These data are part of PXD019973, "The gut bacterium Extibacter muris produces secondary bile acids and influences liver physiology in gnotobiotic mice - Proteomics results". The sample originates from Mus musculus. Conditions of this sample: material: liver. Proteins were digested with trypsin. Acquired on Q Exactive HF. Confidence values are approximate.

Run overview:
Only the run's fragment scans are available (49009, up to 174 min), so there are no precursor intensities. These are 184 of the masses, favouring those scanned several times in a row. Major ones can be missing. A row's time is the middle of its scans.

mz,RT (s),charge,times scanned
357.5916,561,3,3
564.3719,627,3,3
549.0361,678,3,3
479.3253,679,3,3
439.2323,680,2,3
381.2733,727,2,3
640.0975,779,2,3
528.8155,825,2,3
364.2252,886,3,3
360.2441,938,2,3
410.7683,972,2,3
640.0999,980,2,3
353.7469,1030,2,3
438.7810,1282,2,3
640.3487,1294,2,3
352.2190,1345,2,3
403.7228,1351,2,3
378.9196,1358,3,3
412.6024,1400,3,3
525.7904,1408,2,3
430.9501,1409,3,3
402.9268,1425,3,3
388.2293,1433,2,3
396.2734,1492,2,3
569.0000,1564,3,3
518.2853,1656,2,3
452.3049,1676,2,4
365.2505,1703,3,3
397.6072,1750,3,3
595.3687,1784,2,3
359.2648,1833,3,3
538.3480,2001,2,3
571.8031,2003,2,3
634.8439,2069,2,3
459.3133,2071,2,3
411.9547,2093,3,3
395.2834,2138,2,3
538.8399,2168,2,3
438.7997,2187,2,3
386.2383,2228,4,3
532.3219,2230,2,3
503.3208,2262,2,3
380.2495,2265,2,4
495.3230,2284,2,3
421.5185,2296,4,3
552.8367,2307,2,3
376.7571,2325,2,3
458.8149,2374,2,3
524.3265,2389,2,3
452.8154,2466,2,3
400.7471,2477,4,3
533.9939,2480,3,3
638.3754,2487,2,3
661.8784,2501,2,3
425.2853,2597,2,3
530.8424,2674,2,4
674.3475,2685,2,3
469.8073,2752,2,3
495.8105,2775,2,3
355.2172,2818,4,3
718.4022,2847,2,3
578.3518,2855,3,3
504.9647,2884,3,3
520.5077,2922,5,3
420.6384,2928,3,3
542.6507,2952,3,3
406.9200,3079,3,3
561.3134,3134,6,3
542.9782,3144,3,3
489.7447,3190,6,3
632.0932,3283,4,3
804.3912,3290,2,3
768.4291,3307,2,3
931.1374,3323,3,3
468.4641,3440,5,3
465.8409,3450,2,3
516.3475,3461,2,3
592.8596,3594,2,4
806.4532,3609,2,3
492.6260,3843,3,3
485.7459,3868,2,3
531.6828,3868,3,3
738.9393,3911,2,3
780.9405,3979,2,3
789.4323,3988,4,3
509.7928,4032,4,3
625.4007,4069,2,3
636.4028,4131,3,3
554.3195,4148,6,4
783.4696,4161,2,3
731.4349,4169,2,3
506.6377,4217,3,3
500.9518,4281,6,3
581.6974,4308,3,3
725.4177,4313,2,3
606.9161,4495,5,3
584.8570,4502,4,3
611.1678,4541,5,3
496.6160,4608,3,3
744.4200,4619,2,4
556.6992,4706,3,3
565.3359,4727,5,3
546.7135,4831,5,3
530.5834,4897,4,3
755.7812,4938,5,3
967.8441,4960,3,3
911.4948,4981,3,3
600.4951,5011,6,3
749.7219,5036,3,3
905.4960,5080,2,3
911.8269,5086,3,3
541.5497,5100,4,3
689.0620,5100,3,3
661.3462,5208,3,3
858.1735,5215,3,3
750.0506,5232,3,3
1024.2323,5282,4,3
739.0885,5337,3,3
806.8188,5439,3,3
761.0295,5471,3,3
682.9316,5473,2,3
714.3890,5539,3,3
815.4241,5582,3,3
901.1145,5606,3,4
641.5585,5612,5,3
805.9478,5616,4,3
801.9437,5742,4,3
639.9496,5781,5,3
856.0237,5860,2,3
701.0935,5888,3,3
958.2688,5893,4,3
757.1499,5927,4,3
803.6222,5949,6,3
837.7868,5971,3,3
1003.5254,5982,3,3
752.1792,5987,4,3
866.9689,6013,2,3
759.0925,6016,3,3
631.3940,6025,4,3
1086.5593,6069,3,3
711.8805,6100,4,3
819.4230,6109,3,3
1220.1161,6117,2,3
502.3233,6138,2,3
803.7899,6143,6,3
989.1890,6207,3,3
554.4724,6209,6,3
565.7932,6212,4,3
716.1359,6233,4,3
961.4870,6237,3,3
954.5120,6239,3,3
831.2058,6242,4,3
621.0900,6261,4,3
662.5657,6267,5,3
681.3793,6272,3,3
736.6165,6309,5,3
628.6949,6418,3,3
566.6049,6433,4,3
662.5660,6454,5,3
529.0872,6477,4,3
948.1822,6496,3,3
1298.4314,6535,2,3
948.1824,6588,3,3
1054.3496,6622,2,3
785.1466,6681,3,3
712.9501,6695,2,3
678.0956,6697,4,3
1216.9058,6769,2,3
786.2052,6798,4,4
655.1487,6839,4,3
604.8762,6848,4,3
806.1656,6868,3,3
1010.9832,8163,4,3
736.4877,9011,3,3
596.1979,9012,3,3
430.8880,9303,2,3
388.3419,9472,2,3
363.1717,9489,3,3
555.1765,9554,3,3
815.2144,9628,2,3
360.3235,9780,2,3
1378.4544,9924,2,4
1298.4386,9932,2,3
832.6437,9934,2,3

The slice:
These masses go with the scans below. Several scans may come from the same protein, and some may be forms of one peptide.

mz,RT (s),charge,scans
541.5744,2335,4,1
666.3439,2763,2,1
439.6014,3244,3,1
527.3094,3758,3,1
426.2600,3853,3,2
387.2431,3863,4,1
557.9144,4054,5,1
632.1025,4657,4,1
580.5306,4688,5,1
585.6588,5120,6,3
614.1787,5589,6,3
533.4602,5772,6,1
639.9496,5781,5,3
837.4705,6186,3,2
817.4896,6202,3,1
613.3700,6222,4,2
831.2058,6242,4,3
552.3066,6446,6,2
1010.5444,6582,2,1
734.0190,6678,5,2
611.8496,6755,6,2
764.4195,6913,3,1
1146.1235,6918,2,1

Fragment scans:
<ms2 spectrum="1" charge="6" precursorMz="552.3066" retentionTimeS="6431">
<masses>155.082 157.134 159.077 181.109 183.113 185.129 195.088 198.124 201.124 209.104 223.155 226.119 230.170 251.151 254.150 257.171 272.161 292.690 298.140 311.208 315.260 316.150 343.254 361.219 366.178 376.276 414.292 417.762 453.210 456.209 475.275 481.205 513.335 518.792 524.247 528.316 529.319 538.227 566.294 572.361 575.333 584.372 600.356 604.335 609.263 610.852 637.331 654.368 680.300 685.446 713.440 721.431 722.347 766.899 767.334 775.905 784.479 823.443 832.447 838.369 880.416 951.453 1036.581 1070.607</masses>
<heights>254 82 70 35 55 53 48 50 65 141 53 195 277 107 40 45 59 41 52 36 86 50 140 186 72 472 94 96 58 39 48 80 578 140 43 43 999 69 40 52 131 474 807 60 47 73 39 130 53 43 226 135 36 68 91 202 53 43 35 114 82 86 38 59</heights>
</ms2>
ID: (tmt)-IADALASAAGHLDDLPGALSALSDLHAHK(tmt)
P(correct): 99%
Source protein: a variant or close relative of Hemoglobin subunit alpha (Hba, P01942)
Interpreted peaks:
529.319  b3+
600.356  b4+
513.335  y2+
584.372  y3+
376.276  y1+
230.170  intact tag
155.082  int(PG)
713.440  b5+
775.905  b14++
226.119  int(PGA)
361.219  y4++
209.104  int(HA)
518.792  y7++
343.254  b1+
721.431  y4+
575.333  y8++
654.368  y10++
251.151  int(HL)
417.762  y5++
414.292  b2+
315.260  a1+
157.134  int(AL-CO)
481.205  int(HLDD)
610.852  y9++
366.178  int(HLD)
159.077  int(AS)
766.899  b14-H2O++
201.124  int(LS)
604.335  b11++
272.161  int(LAS)
1070.607  b10+
453.210  int(SDLH)
183.113  int(LS-H2O)
223.155  int(HL-CO)
185.129  int(AL)
784.479  b6+
298.140  int(LSD-H2O)
572.361  a4+
316.150  int(LSD)
195.088  int(GH)
475.275  y6++
257.171  y2++
823.443  b15-H2O++
685.446  a5+
292.690  y3++
254.150  int(LAS-H2O)
1036.581  y7+
181.109  int(HA-CO)
832.447  b15++

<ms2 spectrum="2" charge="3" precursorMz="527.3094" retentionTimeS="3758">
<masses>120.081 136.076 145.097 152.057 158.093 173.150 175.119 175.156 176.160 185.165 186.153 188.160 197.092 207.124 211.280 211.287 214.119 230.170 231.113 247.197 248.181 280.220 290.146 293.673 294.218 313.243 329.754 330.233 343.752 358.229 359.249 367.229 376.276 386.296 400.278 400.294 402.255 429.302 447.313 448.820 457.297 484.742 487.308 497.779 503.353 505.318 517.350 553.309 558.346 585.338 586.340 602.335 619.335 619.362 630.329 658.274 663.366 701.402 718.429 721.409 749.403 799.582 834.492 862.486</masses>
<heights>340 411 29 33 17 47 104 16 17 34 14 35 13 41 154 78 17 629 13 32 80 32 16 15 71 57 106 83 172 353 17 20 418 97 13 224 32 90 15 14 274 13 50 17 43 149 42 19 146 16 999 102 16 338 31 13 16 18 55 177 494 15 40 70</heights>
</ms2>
ID: (tmt)-QVEYLVNEK(tmt)
P(correct): 99%
Source protein: Aspartate aminotransferase, cytoplasmic (Got1, P05201)
Interpreted peaks:
586.340  b3+
230.170  intact tag
749.403  b4+
376.276  y1+
136.076  imm. Y
358.229  b1+
619.362  y3+
457.297  b2+
721.409  a4+
505.318  y2+
558.346  a3+
602.335  y3-NH3+
429.302  a2+
330.233  a1+
862.486  b5+
718.429  y4+
487.308  y2-H2O+
834.492  a5+
553.309  y7-H2O++
701.402  y4-NH3+
214.119  int(VN)
359.249  y1-NH3+

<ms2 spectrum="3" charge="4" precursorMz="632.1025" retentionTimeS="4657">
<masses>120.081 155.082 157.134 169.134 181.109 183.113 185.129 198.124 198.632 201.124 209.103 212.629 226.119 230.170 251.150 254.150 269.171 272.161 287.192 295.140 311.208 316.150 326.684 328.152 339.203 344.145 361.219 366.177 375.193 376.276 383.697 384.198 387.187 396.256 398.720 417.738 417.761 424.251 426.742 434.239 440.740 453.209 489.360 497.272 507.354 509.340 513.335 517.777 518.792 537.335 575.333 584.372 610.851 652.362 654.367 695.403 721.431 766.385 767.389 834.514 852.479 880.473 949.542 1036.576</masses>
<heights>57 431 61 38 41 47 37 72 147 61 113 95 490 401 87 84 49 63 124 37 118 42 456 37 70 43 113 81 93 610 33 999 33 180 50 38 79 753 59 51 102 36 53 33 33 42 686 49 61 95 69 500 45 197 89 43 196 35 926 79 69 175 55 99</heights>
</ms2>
Against scan 1, the neutral mass is about 783.42 Da lighter. The peaks in common include that scan's y4+, y4++, y5++, y7+, y7++, y8++, y9++ and y10++. Shifted by that mass, divided by the ion's charge: scan 1's b10+ to 287.192 (b1+ here), b11++ to 212.629 (b2++ here), b14++ to 384.198 (b5++ here), b15++ to 440.740 (b6++ here).
ID: (tmt)-GHLDDLPGALSALSDLHAHK(tmt)
P(correct): 99%
Source protein: Hemoglobin subunit alpha (Hba, P01942) (or a close relative)
Interpreted peaks:
384.198  b5++
767.389  b5+
424.251  b2+
513.335  y2+
376.276  y1+
584.372  y3+
226.119  int(PGA)
326.684  b4++
155.082  int(PG)
230.170  intact tag
652.362  b4+
721.431  y4+
396.256  a2+
880.473  b6+
287.192  b1+
209.103  int(HA)
361.219  y4++
440.740  b6++
1036.576  y7+
212.629  b2++
537.335  b3+
375.193  b5-H2O++
654.367  y10++
251.150  int(HL)
254.150  int(ALS-H2O)
366.177  int(HLD)
417.761  y5++
834.514  y5+
339.203  int(LPGA)
575.333  y8++
852.479  a6+
272.161  int(ALS)
157.134  int(AL-CO)
518.792  y7++
201.124  int(LS)
949.542  y6+
517.777  b8++
269.171  b3++
183.113  int(LS-H2O)
610.851  y9++
344.145  int(LDD)
316.150  int(LSD)
509.340  a3+
181.109  int(HA-CO)
185.129  int(AL)
453.209  int(SDLH)
497.272  int(PGALSA)
387.187  int(ALSD)

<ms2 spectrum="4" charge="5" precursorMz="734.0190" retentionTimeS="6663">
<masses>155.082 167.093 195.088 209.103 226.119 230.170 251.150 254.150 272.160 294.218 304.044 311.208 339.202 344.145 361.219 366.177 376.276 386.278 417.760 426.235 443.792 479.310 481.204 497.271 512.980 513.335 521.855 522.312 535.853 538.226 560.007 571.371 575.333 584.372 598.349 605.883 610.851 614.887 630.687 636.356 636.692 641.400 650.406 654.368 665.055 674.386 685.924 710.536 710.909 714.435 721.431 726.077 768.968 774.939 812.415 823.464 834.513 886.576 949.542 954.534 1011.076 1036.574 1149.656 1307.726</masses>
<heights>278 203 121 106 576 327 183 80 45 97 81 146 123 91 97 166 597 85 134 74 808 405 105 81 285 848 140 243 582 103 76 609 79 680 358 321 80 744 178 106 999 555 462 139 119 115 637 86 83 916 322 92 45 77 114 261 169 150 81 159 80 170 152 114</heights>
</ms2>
Compared with scan 1, the neutral mass is about 357.26 Da heavier. The peaks in common include that scan's y3+, y4+, y4++, y5++, y7+, y8++, y9++ and y10++. Shifted by that mass, divided by the ion's charge: that scan's b3+ to 886.576 (b4+ here), b14++ to 954.534 (b15++ here), b15++ to 1011.076 (b16++ here).
ID: (tmt)-K(tmt)IADALASAAGHLDDLPGALSALSDLHAHK(tmt)
P(correct): 99%
Source protein: a variant or close relative of Hemoglobin subunit alpha (Hba, P01942)
Interpreted peaks:
636.692  b15+++
714.435  b11++
513.335  y2+
443.792  b4++
614.887  b8++
584.372  y3+
685.924  b10++
571.371  b7++
376.276  y1+
535.853  b6++
226.119  int(PGA)
641.400  b9-H2O++
650.406  b9++
479.310  b5++
598.349  b14+++
230.170  intact tag
721.431  y4+
605.883  b8-H2O++
155.082  int(PG)
823.464  y14++
522.312  b12+++
167.093  int(GH-CO)
251.150  int(HL)
1036.574  y7+
834.513  y5+
366.177  int(HLD)
954.534  b15++
1149.656  y8+
886.576  b4+
654.368  y10++
417.760  y5++
339.202  int(LPGA)
195.088  int(GH)
674.386  b16+++
1307.726  y10+
209.103  int(HA)
481.204  int(HLDD)
294.218  b1++
361.219  y4++
344.145  int(LDD)
386.278  b3++
710.909  y11++
497.271  int(PGALSA)
949.542  y6+
1011.076  b16++
610.851  y9++
254.150  int(LAS-H2O)
575.333  y8++
774.939  y13++
560.007  b13+++
426.235  int(PGALS)
272.160  int(LAS)

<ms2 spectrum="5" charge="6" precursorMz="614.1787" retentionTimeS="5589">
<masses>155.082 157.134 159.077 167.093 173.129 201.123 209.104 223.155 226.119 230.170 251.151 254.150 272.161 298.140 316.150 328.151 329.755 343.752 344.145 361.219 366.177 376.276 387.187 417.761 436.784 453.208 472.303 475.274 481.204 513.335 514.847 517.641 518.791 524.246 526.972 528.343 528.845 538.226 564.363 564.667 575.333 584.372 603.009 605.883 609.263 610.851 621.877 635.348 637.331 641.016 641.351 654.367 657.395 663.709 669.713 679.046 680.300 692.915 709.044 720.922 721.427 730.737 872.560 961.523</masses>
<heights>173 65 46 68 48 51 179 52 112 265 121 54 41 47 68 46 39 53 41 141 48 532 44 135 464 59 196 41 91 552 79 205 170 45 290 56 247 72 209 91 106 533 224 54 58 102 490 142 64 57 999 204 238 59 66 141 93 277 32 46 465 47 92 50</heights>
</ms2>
Compared with scan 3, the neutral mass is about 1154.65 Da heavier. Shared peaks include scan 3's y3+, y4+, y4++, y5++, y7++, y8++, y9++ and y10++. Moved by the same mass, divided by the ion's charge: scan 3's b5++ to 961.523 (b15++ here).
ID: (tmt)-K(tmt)VADALAN(deam)AAGHLDDLPGALSALSDLHAHK(tmt)
P(correct): 99%
Source protein: a variant or close relative of Hemoglobin subunit alpha (Hba, P01942)
Interpreted peaks:
641.351  b15+++
513.335  y2+
584.372  y3+
376.276  y1+
621.877  b8++
721.427  y4+
436.784  b4++
526.972  b12+++
692.915  b10++
230.170  intact tag
528.845  b6++
657.395  b9++
603.009  b14+++
564.363  b7++
654.367  y10++
472.303  b5++
209.104  int(HA)
155.082  int(PG)
518.791  y7++
679.046  b16+++
361.219  y4++
417.761  y5++
251.151  int(HL)
226.119  int(PGA)
575.333  y8++
610.851  y9++
872.560  b4+
481.204  int(HLDD)
564.667  b13+++
316.150  int(LSD)
453.208  int(SDLH)
254.150  int(ALS-H2O)
343.752  b2++
223.155  int(HL-CO)
201.123  int(LS)
961.523  b15++
173.129  int(LS-CO)
366.177  int(HLD)
298.140  int(LSD-H2O)
159.077  int(SA)
387.187  int(ALSD)
475.274  y6++
344.145  int(LDD)
272.161  int(ALS)

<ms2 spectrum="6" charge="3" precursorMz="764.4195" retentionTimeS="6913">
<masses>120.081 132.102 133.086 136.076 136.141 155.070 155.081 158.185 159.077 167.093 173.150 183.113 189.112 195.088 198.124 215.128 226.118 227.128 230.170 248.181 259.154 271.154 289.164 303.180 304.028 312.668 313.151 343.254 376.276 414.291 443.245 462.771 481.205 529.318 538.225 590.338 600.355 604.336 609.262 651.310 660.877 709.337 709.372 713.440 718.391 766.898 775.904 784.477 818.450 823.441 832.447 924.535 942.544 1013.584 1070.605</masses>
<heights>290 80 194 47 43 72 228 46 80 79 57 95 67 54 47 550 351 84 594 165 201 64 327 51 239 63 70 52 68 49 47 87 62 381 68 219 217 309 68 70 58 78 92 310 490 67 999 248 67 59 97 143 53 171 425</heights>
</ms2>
Compared with scan 1, the neutral mass is about 1017.56 Da lighter. The peaks in common include that scan's b3+, b4+, b5+, b6+, b10+, b11++, b14++ and b15++.
ID: (tmt)-IADALASAAGHLDDLPGALSAL
P(correct): 99%
Source protein: a variant or close relative of Hemoglobin subunit alpha (Hba, P01942)
Interpreted peaks:
775.904  b14++
230.170  intact tag
718.391  b13++
1070.605  b10+
529.318  b3+
226.118  int(PGA)
713.440  b5+
604.336  b11++
784.477  b6+
155.081  int(PG)
600.355  b4+
1013.584  b9+
924.535  b8-H2O+
832.447  b15++
132.102  y1+
159.077  int(AS)
167.093  int(GH-CO)
766.898  b14-H2O++
481.205  int(HLDD)
823.441  b15-H2O++
660.877  b12++
195.088  int(GH)
942.544  b8+
343.254  b1+
414.291  b2+

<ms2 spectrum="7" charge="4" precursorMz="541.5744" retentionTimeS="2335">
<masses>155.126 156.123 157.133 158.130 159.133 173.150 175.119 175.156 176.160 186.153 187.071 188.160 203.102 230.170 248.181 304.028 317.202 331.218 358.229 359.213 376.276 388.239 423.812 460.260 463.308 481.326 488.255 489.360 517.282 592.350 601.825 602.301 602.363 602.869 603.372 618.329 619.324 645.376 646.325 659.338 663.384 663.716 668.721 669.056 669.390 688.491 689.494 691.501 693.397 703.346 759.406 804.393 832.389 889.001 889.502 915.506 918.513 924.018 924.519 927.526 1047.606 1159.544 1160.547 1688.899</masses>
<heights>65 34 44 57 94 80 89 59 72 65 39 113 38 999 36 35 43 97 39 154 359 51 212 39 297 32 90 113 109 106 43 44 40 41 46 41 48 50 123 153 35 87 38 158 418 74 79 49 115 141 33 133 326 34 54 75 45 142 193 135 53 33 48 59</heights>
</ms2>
ID: (tmt)-EENK(tmt)GGEDK(tmt)LK(tmt)
P(correct): 99%
Source protein: 14-3-3 protein epsilon (Ywhae, P62259)
Interpreted peaks:
230.170  intact tag
376.276  y1+
423.812  y3++
359.213  b1+
659.338  b8++
489.360  y2+
331.218  a1+
488.255  b2+
603.372  y7++ isotope
602.301  b3+
601.825  b7++
602.869  y7++
602.363  y10+++
460.260  a2+
481.326  y4++

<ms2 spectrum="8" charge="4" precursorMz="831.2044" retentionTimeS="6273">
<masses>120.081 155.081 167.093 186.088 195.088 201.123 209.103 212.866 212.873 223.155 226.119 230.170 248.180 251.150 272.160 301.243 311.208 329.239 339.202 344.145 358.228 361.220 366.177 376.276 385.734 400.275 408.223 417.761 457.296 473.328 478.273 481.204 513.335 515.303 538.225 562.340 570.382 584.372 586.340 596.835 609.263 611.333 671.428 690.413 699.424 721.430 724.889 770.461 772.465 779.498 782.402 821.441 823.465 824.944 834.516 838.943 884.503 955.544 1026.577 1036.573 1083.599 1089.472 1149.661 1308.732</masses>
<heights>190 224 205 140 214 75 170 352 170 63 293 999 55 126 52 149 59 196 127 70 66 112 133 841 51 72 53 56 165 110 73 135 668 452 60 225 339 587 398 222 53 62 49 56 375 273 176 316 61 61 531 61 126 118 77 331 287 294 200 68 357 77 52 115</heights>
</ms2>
Compared with scan 3, the neutral mass is about 796.41 Da heavier. The peaks in common include that scan's y1+, y2+, y3+, y4+, y4++, y5+, y5++ and y7+. Moved by the same mass, divided by the ion's charge: that scan's b1+ to 1083.599 (b10+ here), b4++ to 724.889 (b13++ here), b5++ to 782.402 (b14++ here), b6++ to 838.943 (b15++ here).
ID: (tmt)-VADALANAAGHLDDLPGALSALSDLHAHK(tmt)
P(correct): 99%
Source protein: a variant or close relative of Hemoglobin subunit alpha (Hba, P01942)
Interpreted peaks:
230.170  intact tag
376.276  y1+
513.335  y2+
584.372  y3+
782.402  b14++
515.303  b3+
586.340  b4+
699.424  b5+
1083.599  b10+
838.943  b15++
770.461  b6+
955.544  b8+
226.119  int(PGA)
884.503  b7+
721.430  y4+
155.081  int(PG)
195.088  int(GH)
167.093  int(GH-CO)
1026.577  b9+
329.239  b1+
724.889  b13++
209.103  int(HA)
301.243  a1+
186.088  int(AN)
481.204  int(HLDD)
366.177  int(HLD)
339.202  int(LPGA)
823.465  y14++
251.150  int(HL)
361.220  y4++
834.516  y5+
201.123  int(LS)
400.275  b2+
344.145  int(LDD)
1036.573  y7+
223.155  int(HL-CO)
417.761  y5++
272.160  int(ALS)
1149.661  y8+
671.428  a5+

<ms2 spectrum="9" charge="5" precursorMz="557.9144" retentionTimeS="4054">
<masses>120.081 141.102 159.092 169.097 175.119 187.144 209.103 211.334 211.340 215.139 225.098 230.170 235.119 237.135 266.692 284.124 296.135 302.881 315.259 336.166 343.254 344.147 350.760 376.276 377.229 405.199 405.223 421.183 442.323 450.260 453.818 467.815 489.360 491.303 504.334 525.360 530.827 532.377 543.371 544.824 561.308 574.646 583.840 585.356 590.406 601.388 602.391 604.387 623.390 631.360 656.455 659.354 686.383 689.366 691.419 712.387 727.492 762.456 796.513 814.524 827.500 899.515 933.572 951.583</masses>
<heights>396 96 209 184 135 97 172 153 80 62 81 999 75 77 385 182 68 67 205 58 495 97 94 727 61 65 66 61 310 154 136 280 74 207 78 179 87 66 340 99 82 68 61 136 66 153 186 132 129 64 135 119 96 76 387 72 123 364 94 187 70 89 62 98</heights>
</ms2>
ID: (tmt)-LVTLASHHPADFTPAVHASLDK(tmt)
P(correct): 99%
Source protein: Hemoglobin subunit alpha (Hba, P01942) (or a close relative)
Interpreted peaks:
230.170  intact tag
376.276  y1+
343.254  b1+
120.081  imm. F
691.419  y4+
762.456  y5+
543.371  b3+
442.323  b2+
491.303  y2+
315.259  a1+
814.524  b6+
169.097  int(PA)
284.124  int(PAD)
525.360  b3-H2O+
209.103  int(HA)
450.260  y6++
656.455  b4+
604.387  y3+
727.492  b5+
544.824  b8++
951.583  b7+
187.144  int(TL-CO)
686.383  b11++
141.102  int(PA-CO)
796.513  b6-H2O+
899.515  y6+
225.098  int(SH)
237.135  int(VH)
235.119  int(HP)
296.135  int(ASH)
405.223  int(PAVH)
215.139  int(TL)
933.572  b7-H2O+
583.840  y9++
421.183  int(HPAD)

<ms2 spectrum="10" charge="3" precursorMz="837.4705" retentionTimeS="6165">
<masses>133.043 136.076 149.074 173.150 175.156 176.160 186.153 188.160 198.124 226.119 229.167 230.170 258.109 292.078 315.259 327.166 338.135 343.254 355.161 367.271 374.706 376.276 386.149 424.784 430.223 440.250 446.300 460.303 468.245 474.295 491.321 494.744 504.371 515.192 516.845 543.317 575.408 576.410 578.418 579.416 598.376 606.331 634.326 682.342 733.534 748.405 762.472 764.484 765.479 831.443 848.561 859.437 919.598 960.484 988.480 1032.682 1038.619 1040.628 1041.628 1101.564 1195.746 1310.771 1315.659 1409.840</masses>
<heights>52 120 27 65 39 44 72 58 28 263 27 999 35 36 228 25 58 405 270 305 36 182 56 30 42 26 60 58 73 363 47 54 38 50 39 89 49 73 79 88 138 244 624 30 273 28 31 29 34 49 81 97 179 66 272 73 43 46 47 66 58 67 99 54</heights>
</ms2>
ID: (tmt)-LMC(cam)PQEIVDYIADK(tmt)K(tmt)
P(correct): 99%
Source protein: Acyl carrier protein, mitochondrial (Ndufab1, Q9CR21)
Interpreted peaks:
230.170  intact tag
634.326  b3+
343.254  b1+
474.295  b2+
367.271  y2++
733.534  y2+
988.480  b6+
355.161  int(PQE)
226.119  int(PQ)
606.331  a3+
315.259  a1+
376.276  y1+
919.598  y4+
598.376  y6++
136.076  imm. Y
1315.659  b9+
859.437  b5+
848.561  y3+
1032.682  y5+
468.245  int(PQEI)
1310.771  y7+
960.484  a6+
1101.564  b7+
446.300  a2+
1195.746  y6+
460.303  y4++
386.149  int(C(cam)PQ)
1409.840  y8+
133.043  imm. C(cam)
515.192  int(C(cam)PQE)
831.443  a5+
516.845  y5++
292.078  int(MC(cam))
258.109  int(QE)
424.784  y3++
682.342  int(PQEIVD)
198.124  int(PQ-CO)

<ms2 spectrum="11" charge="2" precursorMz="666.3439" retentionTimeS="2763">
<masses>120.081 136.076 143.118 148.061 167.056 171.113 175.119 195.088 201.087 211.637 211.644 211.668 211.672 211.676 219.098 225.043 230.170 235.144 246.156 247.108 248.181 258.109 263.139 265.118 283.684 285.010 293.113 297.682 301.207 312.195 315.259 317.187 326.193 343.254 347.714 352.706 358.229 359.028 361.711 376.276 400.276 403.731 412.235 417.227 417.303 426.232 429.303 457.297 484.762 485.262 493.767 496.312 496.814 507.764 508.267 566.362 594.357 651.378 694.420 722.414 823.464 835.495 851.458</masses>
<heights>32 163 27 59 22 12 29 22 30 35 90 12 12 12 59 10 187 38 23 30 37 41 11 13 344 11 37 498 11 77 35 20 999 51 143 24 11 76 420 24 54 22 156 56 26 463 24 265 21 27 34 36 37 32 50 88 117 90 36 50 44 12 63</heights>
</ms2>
ID: (tmt)-IGGHGAEYVAE
P(correct): 99%
Source protein: a variant or close relative of Hemoglobin subunit alpha (Hba, P01942)
Interpreted peaks:
326.193  b5++
426.232  b7++
361.711  b6++
457.297  b3+
230.170  intact tag
136.076  imm. Y
594.357  b4+
651.378  b5+
566.362  a4+
851.458  b7+
219.098  y2+
148.061  y1+
417.227  b7-H2O++
400.276  b2+
343.254  b1+
722.414  b6+
823.464  a7+
258.109  int(GAE)
235.144  int(YV-CO)
293.113  int(EY)
694.420  a6+
315.259  a1+
507.764  b8++
201.087  y2-H2O+
143.118  int(VA-CO)
352.706  b6-H2O++
429.303  a3+
195.088  int(GH)
317.187  b5-H2O++
265.118  int(EY-CO)
171.113  int(VA)
263.139  int(YV)

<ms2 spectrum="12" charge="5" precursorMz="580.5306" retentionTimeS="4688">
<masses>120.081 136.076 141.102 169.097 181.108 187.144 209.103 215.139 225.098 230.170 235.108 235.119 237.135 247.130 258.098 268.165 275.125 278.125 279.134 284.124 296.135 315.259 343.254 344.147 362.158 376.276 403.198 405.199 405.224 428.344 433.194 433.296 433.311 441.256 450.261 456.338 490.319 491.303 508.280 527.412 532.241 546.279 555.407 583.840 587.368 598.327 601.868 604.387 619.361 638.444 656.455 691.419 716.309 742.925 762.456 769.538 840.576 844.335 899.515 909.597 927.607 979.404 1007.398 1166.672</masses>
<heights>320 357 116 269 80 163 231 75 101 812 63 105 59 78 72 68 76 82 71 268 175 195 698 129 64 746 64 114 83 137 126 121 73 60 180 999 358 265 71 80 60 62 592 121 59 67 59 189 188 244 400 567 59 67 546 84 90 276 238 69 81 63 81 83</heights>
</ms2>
Relative to scan 9, the neutral mass is about 113.08 Da heavier. The peaks in common include that scan's y1+, y2+, y3+, y4+, y5+, y6+, y6++ and y9++. Shifted by that mass: that scan's b2+ to 555.407 (b3+ here), b3+ to 656.455 (b4+ here), b4+ to 769.538 (b5+ here), b5+ to 840.576 (b6+ here), b6+ to 927.607 (b7+ here).
ID: (tmt)-LLVTLASHHPADFTPAVHASLDK(tmt)
P(correct): 99%
Source protein: Hemoglobin subunit alpha (Hba, P01942) (or a close relative)
Interpreted peaks:
456.338  b2+
230.170  intact tag
376.276  y1+
343.254  b1+
555.407  b3+
691.419  y4+
762.456  y5+
656.455  b4+
120.081  imm. F
169.097  int(PA)
284.124  int(PAD)
491.303  y2+
638.444  b4-H2O+
899.515  y6+
209.103  int(HA)
315.259  a1+
604.387  y3+
450.261  y6++
296.135  int(ASH)
187.144  int(TL-CO)
428.344  a2+
344.147  int(SHH-H2O)
433.194  int(ASHH)
583.840  y9++
141.102  int(PA-CO)
235.119  int(HP)
225.098  int(SH)
840.576  b6+
769.538  b5+
405.224  int(PAVH)
1166.672  y9+
278.125  int(ASH-H2O)
927.607  b7+
527.412  a3+
181.108  int(HA-CO)
247.130  int(HH-CO)
275.125  int(HH)
215.139  int(TL)
909.597  b7-H2O+
268.165  int(PAV)
742.925  b12++
362.158  int(SHH)
441.256  y6-H2O++
532.241  int(PADFT)
237.135  int(VH)

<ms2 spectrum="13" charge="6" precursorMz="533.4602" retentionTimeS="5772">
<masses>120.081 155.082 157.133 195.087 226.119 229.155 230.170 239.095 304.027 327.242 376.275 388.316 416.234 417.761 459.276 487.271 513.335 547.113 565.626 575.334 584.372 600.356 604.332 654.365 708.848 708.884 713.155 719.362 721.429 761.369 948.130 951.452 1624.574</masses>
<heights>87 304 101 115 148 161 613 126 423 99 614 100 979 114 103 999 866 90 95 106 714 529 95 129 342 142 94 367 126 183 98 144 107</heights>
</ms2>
Relative to scan 1, the neutral mass is about 113.08 Da lighter. The peaks in common include scan 1's y1+, y2+, y3+, y4+, y5++, y8++ and y10++. Moved by the same mass, divided by the ion's charge: that scan's b3+ to 416.234 (b2+ here), b4+ to 487.271 (b3+ here), b5+ to 600.356 (b4+ here), b14++ to 719.362 (b13++ here).
ID: (tmt)-ADALASAAGHLDDLPGALSALSDLHAHK(tmt)
P(correct): 90%
Source protein: Hemoglobin subunit alpha (Hba, P01942) (or a close relative)
Interpreted peaks:
487.271  b3+
416.234  b2+
513.335  y2+
584.372  y3+
376.275  y1+
230.170  intact tag
600.356  b4+
719.362  b13++
155.082  int(PG)
226.119  int(PGA)
654.365  y10++
721.429  y4+
195.087  int(GH)
417.761  y5++
575.334  y8++
459.276  a3+
604.332  b11++

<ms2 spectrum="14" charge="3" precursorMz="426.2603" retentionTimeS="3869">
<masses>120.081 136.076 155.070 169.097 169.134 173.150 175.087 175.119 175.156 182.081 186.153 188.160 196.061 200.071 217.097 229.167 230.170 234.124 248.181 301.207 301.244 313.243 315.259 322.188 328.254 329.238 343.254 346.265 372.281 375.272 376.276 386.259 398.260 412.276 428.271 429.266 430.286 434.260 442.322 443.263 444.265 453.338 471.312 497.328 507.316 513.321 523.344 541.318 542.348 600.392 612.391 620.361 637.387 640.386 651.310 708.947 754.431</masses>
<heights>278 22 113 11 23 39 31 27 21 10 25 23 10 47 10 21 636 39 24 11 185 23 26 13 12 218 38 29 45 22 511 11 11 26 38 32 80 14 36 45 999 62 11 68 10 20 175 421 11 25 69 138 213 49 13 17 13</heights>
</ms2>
ID: (tmt)-VDPVNFK(tmt)
P(correct): 99%
Source protein: Hemoglobin subunit alpha (Hba, P01942) (or a close relative)
Interpreted peaks:
444.265  b2+
230.170  intact tag
376.276  y1+
541.318  b3+
120.081  imm. F
329.238  b1+
637.387  y3+
301.244  a1+
523.344  y2+
620.361  y3-NH3+
612.391  a4+
640.386  b4+
513.321  a3+
754.431  b5+

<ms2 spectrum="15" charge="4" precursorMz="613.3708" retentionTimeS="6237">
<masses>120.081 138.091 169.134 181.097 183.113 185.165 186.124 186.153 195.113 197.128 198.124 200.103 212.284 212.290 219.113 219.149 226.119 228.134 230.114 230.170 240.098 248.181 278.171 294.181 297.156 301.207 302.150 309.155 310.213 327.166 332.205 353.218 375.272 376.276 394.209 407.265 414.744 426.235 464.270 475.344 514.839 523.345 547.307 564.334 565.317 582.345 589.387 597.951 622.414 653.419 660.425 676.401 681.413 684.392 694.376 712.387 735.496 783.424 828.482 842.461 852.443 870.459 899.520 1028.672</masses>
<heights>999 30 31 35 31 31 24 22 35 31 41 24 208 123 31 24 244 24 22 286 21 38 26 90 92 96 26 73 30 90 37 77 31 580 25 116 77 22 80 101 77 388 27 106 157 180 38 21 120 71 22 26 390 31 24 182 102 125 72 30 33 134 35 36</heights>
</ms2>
ID: (tmt)-APPSVFAQVPQAPPVLVFK(tmt)
P(correct): 99%
Source protein: Aspartate aminotransferase, cytoplasmic (Got1, P05201)
Interpreted peaks:
120.081  imm. F
376.276  y1+
681.413  b5+
523.345  y2+
230.170  intact tag
226.119  int(PQ)
582.345  b4+
622.414  y3+
407.265  int(PPVL)
564.334  b4-H2O+
735.496  y4+
301.207  b1+
297.156  int(PQA)
294.181  int(PPV)
514.839  y7++
828.482  b6+
653.419  a5+
198.124  int(PQ-CO)
1028.672  y7+
899.520  b7+
195.113  int(PP)
219.113  int(FA)
169.134  int(VP-CO)
197.128  int(VP)
310.213  int(PVL)
394.209  int(PQAP)
200.103  int(AQ)
228.134  int(QV)

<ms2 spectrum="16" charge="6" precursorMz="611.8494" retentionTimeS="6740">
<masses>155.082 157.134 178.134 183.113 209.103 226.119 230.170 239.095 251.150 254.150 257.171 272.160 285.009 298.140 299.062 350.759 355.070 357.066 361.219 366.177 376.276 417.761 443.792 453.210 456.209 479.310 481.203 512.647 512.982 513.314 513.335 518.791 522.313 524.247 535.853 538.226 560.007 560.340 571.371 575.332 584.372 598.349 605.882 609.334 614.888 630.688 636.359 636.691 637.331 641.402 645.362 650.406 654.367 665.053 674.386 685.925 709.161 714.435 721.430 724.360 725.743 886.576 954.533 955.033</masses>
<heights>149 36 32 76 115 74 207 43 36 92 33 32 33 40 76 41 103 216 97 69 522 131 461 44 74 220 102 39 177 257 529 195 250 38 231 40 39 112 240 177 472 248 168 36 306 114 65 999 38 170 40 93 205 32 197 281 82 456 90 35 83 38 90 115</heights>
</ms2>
The same neutral mass as scan 4, at another charge. Shared peaks include that scan's y1+, y2+, y3+, y4+, y4++, y5++, y8++ and y10++.
ID: (tmt)-K(tmt)IADALASAAGHLDDLPGALSALSDLHAHK(tmt)
P(correct): 99%
Source protein: a variant or close relative of Hemoglobin subunit alpha (Hba, P01942)
Interpreted peaks:
636.691  b15+++
513.335  y2+
376.276  y1+
584.372  y3+
443.792  b4++
714.435  b11++
614.888  b8++
685.925  b10++
522.313  b12+++
598.349  b14+++
571.371  b7++
535.853  b6++
479.310  b5++
230.170  intact tag
654.367  y10++
674.386  b16+++
518.791  y7++
575.332  y8++
641.402  b9-H2O++
605.882  b8-H2O++
155.082  int(PG)
417.761  y5++
955.033  b15++ isotope
209.103  int(HA)
481.203  int(HLDD)
361.219  y4++
650.406  b9++
254.150  int(LAS-H2O)
721.430  y4+
954.533  b15++
725.743  b18+++
226.119  int(PGA)
366.177  int(HLD)
453.210  int(SDLH)
350.759  b2++
645.362  y10-H2O++
560.007  b13+++
886.576  b4+
251.150  int(HL)
257.171  y2++
272.160  int(LAS)

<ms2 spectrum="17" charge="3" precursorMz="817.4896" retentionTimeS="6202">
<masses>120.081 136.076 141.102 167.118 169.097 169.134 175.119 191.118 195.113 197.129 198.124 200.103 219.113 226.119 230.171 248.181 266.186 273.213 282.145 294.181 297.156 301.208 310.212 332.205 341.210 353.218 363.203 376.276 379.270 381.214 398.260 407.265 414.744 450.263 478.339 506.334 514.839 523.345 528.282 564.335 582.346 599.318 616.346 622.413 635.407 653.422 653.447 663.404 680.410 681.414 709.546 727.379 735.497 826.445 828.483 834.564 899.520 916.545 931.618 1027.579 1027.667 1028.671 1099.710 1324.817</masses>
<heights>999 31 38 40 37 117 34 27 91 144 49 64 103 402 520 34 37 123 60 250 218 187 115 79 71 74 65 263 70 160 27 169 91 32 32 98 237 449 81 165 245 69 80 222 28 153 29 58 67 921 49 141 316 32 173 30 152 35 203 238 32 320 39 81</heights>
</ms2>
Same neutral mass as scan 15, at another charge. Recurring here: scan 15's b6+, b7+, y1+, y2+, y3+, y4+, y7+ and y7++.
ID: (tmt)-APPSVFAQVPQAPPVLVFK(tmt)
P(correct): 99%
Source protein: Aspartate aminotransferase, cytoplasmic (Got1, P05201)
Interpreted peaks:
120.081  imm. F
681.414  b5+
230.171  intact tag
523.345  y2+
226.119  int(PQ)
1028.671  y7+
735.497  y4+
376.276  y1+
294.181  int(PPV)
582.346  b4+
1027.579  b8+
514.839  y7++
622.413  y3+
297.156  int(PQA)
931.618  y6+
301.208  b1+
828.483  b6+
407.265  int(PPVL)
564.335  b4-H2O+
381.214  int(PPSV)
653.422  a5+
899.520  b7+
197.129  int(VP)
273.213  a1+
169.134  int(VP-CO)
310.212  int(PVL)
219.113  int(FA)
506.334  int(PPVLV)
195.113  int(PP)
1324.817  y10+
528.282  int(PPSVF)
599.318  int(PPSVFA)
200.103  int(AQ)
282.145  int(PPS)
663.404  b5-H2O+
198.124  int(PQ-CO)
167.118  int(PP-CO)
1099.710  y8+
141.102  int(AP-CO)
169.097  int(AP)
834.564  y5+
398.260  b2+
191.118  int(FA-CO)

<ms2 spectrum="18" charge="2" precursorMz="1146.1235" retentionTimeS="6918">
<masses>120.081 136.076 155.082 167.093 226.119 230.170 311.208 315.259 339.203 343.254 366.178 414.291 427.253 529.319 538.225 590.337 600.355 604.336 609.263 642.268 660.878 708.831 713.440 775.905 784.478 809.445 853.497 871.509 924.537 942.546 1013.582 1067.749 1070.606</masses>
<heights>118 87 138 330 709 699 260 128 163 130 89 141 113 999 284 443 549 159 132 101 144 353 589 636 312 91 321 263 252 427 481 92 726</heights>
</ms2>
Same neutral mass as scan 6, in a different charge state and at about the same time. Recurring here: scan 6's b5+, b6+, b8+, b9+, b10+, b11++, b12++ and b14++.
ID: (tmt)-IADALASAAGHLDDLPGALSAL
P(correct): 99%
Source protein: a variant or close relative of Hemoglobin subunit alpha (Hba, P01942)
Interpreted peaks:
529.319  b3+
1070.606  b10+
226.119  int(PGA)
230.170  intact tag
775.905  b14++
713.440  b5+
600.355  b4+
1013.582  b9+
942.546  b8+
853.497  b7-H2O+
784.478  b6+
871.509  b7+
924.537  b8-H2O+
339.203  int(LPGA)
604.336  b11++
660.878  b12++
414.291  b2+
155.082  int(PG)
343.254  b1+
315.259  a1+
366.178  int(HLD)

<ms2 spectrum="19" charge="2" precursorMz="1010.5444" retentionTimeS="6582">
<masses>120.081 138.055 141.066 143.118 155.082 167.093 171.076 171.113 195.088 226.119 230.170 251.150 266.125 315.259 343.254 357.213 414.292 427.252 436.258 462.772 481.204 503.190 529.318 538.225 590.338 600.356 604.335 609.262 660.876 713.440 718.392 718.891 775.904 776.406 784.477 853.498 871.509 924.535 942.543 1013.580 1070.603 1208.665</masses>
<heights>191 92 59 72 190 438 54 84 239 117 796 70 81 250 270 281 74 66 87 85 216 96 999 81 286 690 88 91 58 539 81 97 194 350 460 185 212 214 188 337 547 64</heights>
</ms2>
Against scan 18, the neutral mass is about 271.16 Da lighter. Recurring here: scan 18's b6+, b7+, b8+, b9+, b10+, b11++, b12++ and b14++.
ID: (tmt)-IADALASAAGHLDDLPGAL
P(correct): 99%
Source protein: a variant or close relative of Hemoglobin subunit alpha (Hba, P01942)
Interpreted peaks:
529.318  b3+
230.170  intact tag
600.356  b4+
1070.603  b10+
713.440  b5+
784.477  b6+
167.093  int(GH-CO)
776.406  b14++ isotope
1013.580  b9+
357.213  y4+
343.254  b1+
315.259  a1+
195.088  int(GH)
481.204  int(HLDD)
924.535  b8-H2O+
871.509  b7+
775.904  b14++
155.082  int(PG)
942.543  b8+
853.498  b7-H2O+
226.119  int(PGA)
718.891  b13++ isotope
604.335  b11++
718.392  b13++
266.125  int(AGH)
414.292  b2+
251.150  int(HL)
660.876  b12++

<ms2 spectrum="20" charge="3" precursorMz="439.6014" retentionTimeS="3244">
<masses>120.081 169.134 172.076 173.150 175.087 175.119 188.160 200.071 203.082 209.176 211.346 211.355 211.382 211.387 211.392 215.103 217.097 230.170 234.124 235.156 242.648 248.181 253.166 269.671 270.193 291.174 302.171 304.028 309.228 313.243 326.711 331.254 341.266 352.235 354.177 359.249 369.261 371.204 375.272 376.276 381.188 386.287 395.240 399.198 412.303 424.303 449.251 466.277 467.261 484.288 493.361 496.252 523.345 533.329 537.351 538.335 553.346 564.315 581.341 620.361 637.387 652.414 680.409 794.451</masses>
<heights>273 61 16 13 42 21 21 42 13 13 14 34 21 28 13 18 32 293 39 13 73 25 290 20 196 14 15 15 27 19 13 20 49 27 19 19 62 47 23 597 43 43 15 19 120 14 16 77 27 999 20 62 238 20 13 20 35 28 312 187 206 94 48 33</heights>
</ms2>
Compared with scan 14, this peptide measures about 40.02 Da heavier. The peaks in common include that scan's y1+, y2+ and y3+. Moved by the same mass: that scan's b1+ to 369.261 (b3+ here), b2+ to 484.288 (b4+ here), b3+ to 581.341 (b5+ here), b4+ to 680.409 (b6+ here), b5+ to 794.451 (b7+ here).
ID: LRVDPVNFK(tmt)
P(correct): 99%
Source protein: Hemoglobin subunit alpha (Hba, P01942) (or a close relative)
Interpreted peaks:
484.288  b4+
376.276  y1+
581.341  b5+
230.170  intact tag
253.166  b2-NH3+
120.081  imm. F
523.345  y2+
637.387  y3+
270.193  b2+
620.361  y3-NH3+
652.414  a6+
466.277  b4-H2O+
242.648  b4++
369.261  b3+
341.266  a3+
680.409  b6+
371.204  int(RVD)
553.346  a5+
794.451  b7+
564.315  b5-NH3+
467.261  b4-NH3+
352.235  b3-NH3+
359.249  y1-NH3+
215.103  int(VD)
291.174  b5++

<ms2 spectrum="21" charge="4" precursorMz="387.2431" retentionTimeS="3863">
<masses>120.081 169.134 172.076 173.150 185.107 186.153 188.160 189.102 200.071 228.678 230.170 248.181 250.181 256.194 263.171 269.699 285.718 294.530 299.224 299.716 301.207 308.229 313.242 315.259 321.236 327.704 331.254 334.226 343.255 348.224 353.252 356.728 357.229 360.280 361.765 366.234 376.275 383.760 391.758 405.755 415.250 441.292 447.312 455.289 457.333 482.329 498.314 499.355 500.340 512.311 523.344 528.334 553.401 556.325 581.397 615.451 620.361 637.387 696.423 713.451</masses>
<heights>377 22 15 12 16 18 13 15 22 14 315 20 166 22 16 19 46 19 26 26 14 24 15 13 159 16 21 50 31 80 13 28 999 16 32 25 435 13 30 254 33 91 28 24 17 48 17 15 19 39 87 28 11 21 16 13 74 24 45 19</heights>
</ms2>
Relative to scan 20, this peptide measures about 229.16 Da heavier. Shared peaks include scan 20's y1+, y2+ and y3+. Shifted by that mass, divided by the ion's charge: that scan's b2+ to 499.355, b4+ to 713.451, b4++ to 357.229, b5++ to 405.755.
ID: (tmt)-LRVDPVNFK(tmt)
P(correct): 99%
Source protein: Hemoglobin subunit alpha (Hba, P01942) (or a close relative)
Interpreted peaks:
357.229  b4++
376.275  y1+
120.081  imm. F
230.170  intact tag
405.755  b5++
250.181  b2++
523.344  y2+
348.224  b4-H2O++
620.361  y3-NH3+
482.329  b2-NH3+
696.423  b4-NH3+
512.311  b7++
343.255  b1+
299.716  b3++
637.387  y3+
455.289  b6++
713.451  b4+
581.397  b3-NH3+
499.355  b2+
315.259  a1+

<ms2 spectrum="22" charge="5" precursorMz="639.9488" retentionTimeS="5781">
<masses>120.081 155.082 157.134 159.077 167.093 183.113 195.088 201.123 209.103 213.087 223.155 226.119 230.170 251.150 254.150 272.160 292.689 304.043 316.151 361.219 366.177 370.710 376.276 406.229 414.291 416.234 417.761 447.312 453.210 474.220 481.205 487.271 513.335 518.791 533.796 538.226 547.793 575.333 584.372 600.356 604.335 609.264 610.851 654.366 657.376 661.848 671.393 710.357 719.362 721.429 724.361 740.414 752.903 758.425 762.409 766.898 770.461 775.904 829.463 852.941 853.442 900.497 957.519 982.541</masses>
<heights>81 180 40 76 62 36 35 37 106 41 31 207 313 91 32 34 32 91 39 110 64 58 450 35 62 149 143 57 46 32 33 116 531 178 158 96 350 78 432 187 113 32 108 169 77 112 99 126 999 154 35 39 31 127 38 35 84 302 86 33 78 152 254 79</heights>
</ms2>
Same neutral mass as scan 13, at another charge and at about the same time. Recurring here: that scan's b13++, y1+, y2+, y3+, y4+, y5++, y8++ and y10++.
ID: (tmt)-ADALASAAGHLDDLPGALSALSDLHAHK(tmt)
P(correct): 99%
Source protein: Hemoglobin subunit alpha (Hba, P01942) (or a close relative)
Interpreted peaks:
719.362  b13++
513.335  y2+
376.276  y1+
584.372  y3+
547.793  b10++
230.170  intact tag
775.904  b14++
957.519  b9+
226.119  int(PGA)
600.356  b4+
155.082  int(PG)
518.791  y7++
654.366  y10++
721.429  y4+
900.497  b8+
416.234  b2+
417.761  y5++
758.425  b6+
710.357  b13-H2O++
487.271  b3+
604.335  b11++
661.848  b12++
361.219  y4++
610.851  y9++
209.103  int(HA)
671.393  b5+
251.150  int(HL)
829.463  b7+
575.333  y8++
159.077  int(AS)
366.177  int(HLD)
167.093  int(GH-CO)
453.210  int(SDLH)
316.151  int(LSD)
740.414  b6-H2O+
201.123  int(LS)
183.113  int(LS-H2O)
766.898  b14-H2O++
195.088  int(GH)
272.160  int(LAS)
481.205  int(HLDD)
852.941  b16++
254.150  int(LAS-H2O)
292.689  y3++
223.155  int(HL-CO)

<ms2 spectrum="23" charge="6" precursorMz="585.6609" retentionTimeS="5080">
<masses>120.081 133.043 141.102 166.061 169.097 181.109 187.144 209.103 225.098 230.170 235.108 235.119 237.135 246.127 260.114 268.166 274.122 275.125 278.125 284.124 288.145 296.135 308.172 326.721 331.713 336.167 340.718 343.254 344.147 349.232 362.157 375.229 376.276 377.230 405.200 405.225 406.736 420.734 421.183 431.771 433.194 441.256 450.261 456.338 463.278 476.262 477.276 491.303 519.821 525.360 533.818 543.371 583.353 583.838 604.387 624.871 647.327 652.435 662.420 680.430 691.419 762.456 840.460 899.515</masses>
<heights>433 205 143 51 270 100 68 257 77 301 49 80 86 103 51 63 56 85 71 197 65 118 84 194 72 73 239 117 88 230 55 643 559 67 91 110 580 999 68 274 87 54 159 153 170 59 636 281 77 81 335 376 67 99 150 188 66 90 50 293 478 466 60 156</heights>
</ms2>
Relative to scan 12, this peptide measures about 610.31 Da heavier. Shared peaks include that scan's y1+, y2+, y3+, y4+, y5+, y6+, y6++ and y9++.
ID: (tmt)-LLSHC(cam)LLVTLASHHPADFTPAVHASLDK(tmt)
P(correct): 99%
Source protein: Hemoglobin subunit alpha (Hba, P01942) (or a close relative)
Interpreted peaks:
420.734  b5++
477.276  b6++
376.276  y1+
691.419  y4+
762.456  y5+
120.081  imm. F
543.371  b3+
533.818  b7++
230.170  intact tag
680.430  b4+
491.303  y2+
169.097  int(PA)
209.103  int(HA)
340.718  b4++
133.043  imm. C(cam)
284.124  int(PAD)
624.871  b9-H2O++
450.261  y6++
899.515  y6+
456.338  b2+
604.387  y3+
141.102  int(PA-CO)
296.135  int(ASH)
343.254  b1+
405.225  int(PAVH)
246.127  int(C(cam)L-CO)
181.109  int(HA-CO)
583.838  y9++
652.435  a4+
344.147  int(SHH-H2O)
433.194  int(ASHH)
237.135  int(VH)
275.125  int(HH)
308.172  int(AVH)
525.360  b3-H2O+
235.119  int(HP)
225.098  int(SH)
331.713  b4-H2O++
278.125  int(ASH-H2O)
421.183  int(HPAD)
583.353  b8++
268.166  int(PAV)
840.460  b5+
476.262  int(PAVHA)
274.122  int(C(cam)L)
362.157  int(SHH)
441.256  y6-H2O++
662.420  b4-H2O+

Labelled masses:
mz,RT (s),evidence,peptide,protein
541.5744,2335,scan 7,(tmt)-EENK(tmt)GGEDK(tmt)LK(tmt),Ywhae
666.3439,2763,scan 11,(tmt)-IGGHGAEYVAE,a variant or close relative of Hba
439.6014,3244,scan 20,LRVDPVNFK(tmt),Hba (or a close relative)
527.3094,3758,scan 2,(tmt)-QVEYLVNEK(tmt),Got1
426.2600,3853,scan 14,(tmt)-VDPVNFK(tmt),Hba (or a close relative)
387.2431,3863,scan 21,(tmt)-LRVDPVNFK(tmt),Hba (or a close relative)
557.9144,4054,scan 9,(tmt)-LVTLASHHPADFTPAVHASLDK(tmt),Hba (or a close relative)
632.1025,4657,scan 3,(tmt)-GHLDDLPGALSALSDLHAHK(tmt),Hba (or a close relative)
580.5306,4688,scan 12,(tmt)-LLVTLASHHPADFTPAVHASLDK(tmt),Hba (or a close relative)
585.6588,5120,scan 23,(tmt)-LLSHC(cam)LLVTLASHHPADFTPAVHASLDK(tmt),Hba (or a close relative)
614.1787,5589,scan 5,(tmt)-K(tmt)VADALAN(deam)AAGHLDDLPGALSALSDLHAHK(tmt),a variant or close relative of Hba
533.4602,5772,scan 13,(tmt)-ADALASAAGHLDDLPGALSALSDLHAHK(tmt),Hba (or a close relative)
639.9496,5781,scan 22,(tmt)-ADALASAAGHLDDLPGALSALSDLHAHK(tmt),Hba (or a close relative)
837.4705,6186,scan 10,(tmt)-LMC(cam)PQEIVDYIADK(tmt)K(tmt),Ndufab1
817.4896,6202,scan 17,(tmt)-APPSVFAQVPQAPPVLVFK(tmt),Got1
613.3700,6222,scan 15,(tmt)-APPSVFAQVPQAPPVLVFK(tmt),Got1
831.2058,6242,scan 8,(tmt)-VADALANAAGHLDDLPGALSALSDLHAHK(tmt),a variant or close relative of Hba
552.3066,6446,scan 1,(tmt)-IADALASAAGHLDDLPGALSALSDLHAHK(tmt),a variant or close relative of Hba
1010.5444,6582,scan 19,(tmt)-IADALASAAGHLDDLPGAL,a variant or close relative of Hba
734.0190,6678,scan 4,(tmt)-K(tmt)IADALASAAGHLDDLPGALSALSDLHAHK(tmt),a variant or close relative of Hba
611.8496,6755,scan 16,(tmt)-K(tmt)IADALASAAGHLDDLPGALSALSDLHAHK(tmt),a variant or close relative of Hba
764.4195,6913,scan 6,(tmt)-IADALASAAGHLDDLPGALSAL,a variant or close relative of Hba
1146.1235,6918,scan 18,(tmt)-IADALASAAGHLDDLPGALSAL,a variant or close relative of Hba

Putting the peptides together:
- Scans 1, 3, 4, 5, 6, 8, 9, 11, 12, 13, 14, 16, 18, 19, 20, 21, 22 and 23: 14 peptides of Hemoglobin subunit alpha (Hba, P01942) or of its close relatives.
- Scans 2, 15 and 17: 2 peptides of Aspartate aminotransferase, cytoplasmic (Got1, P05201). These scans cover residues 2-20 and 370-378 of its 413 residues.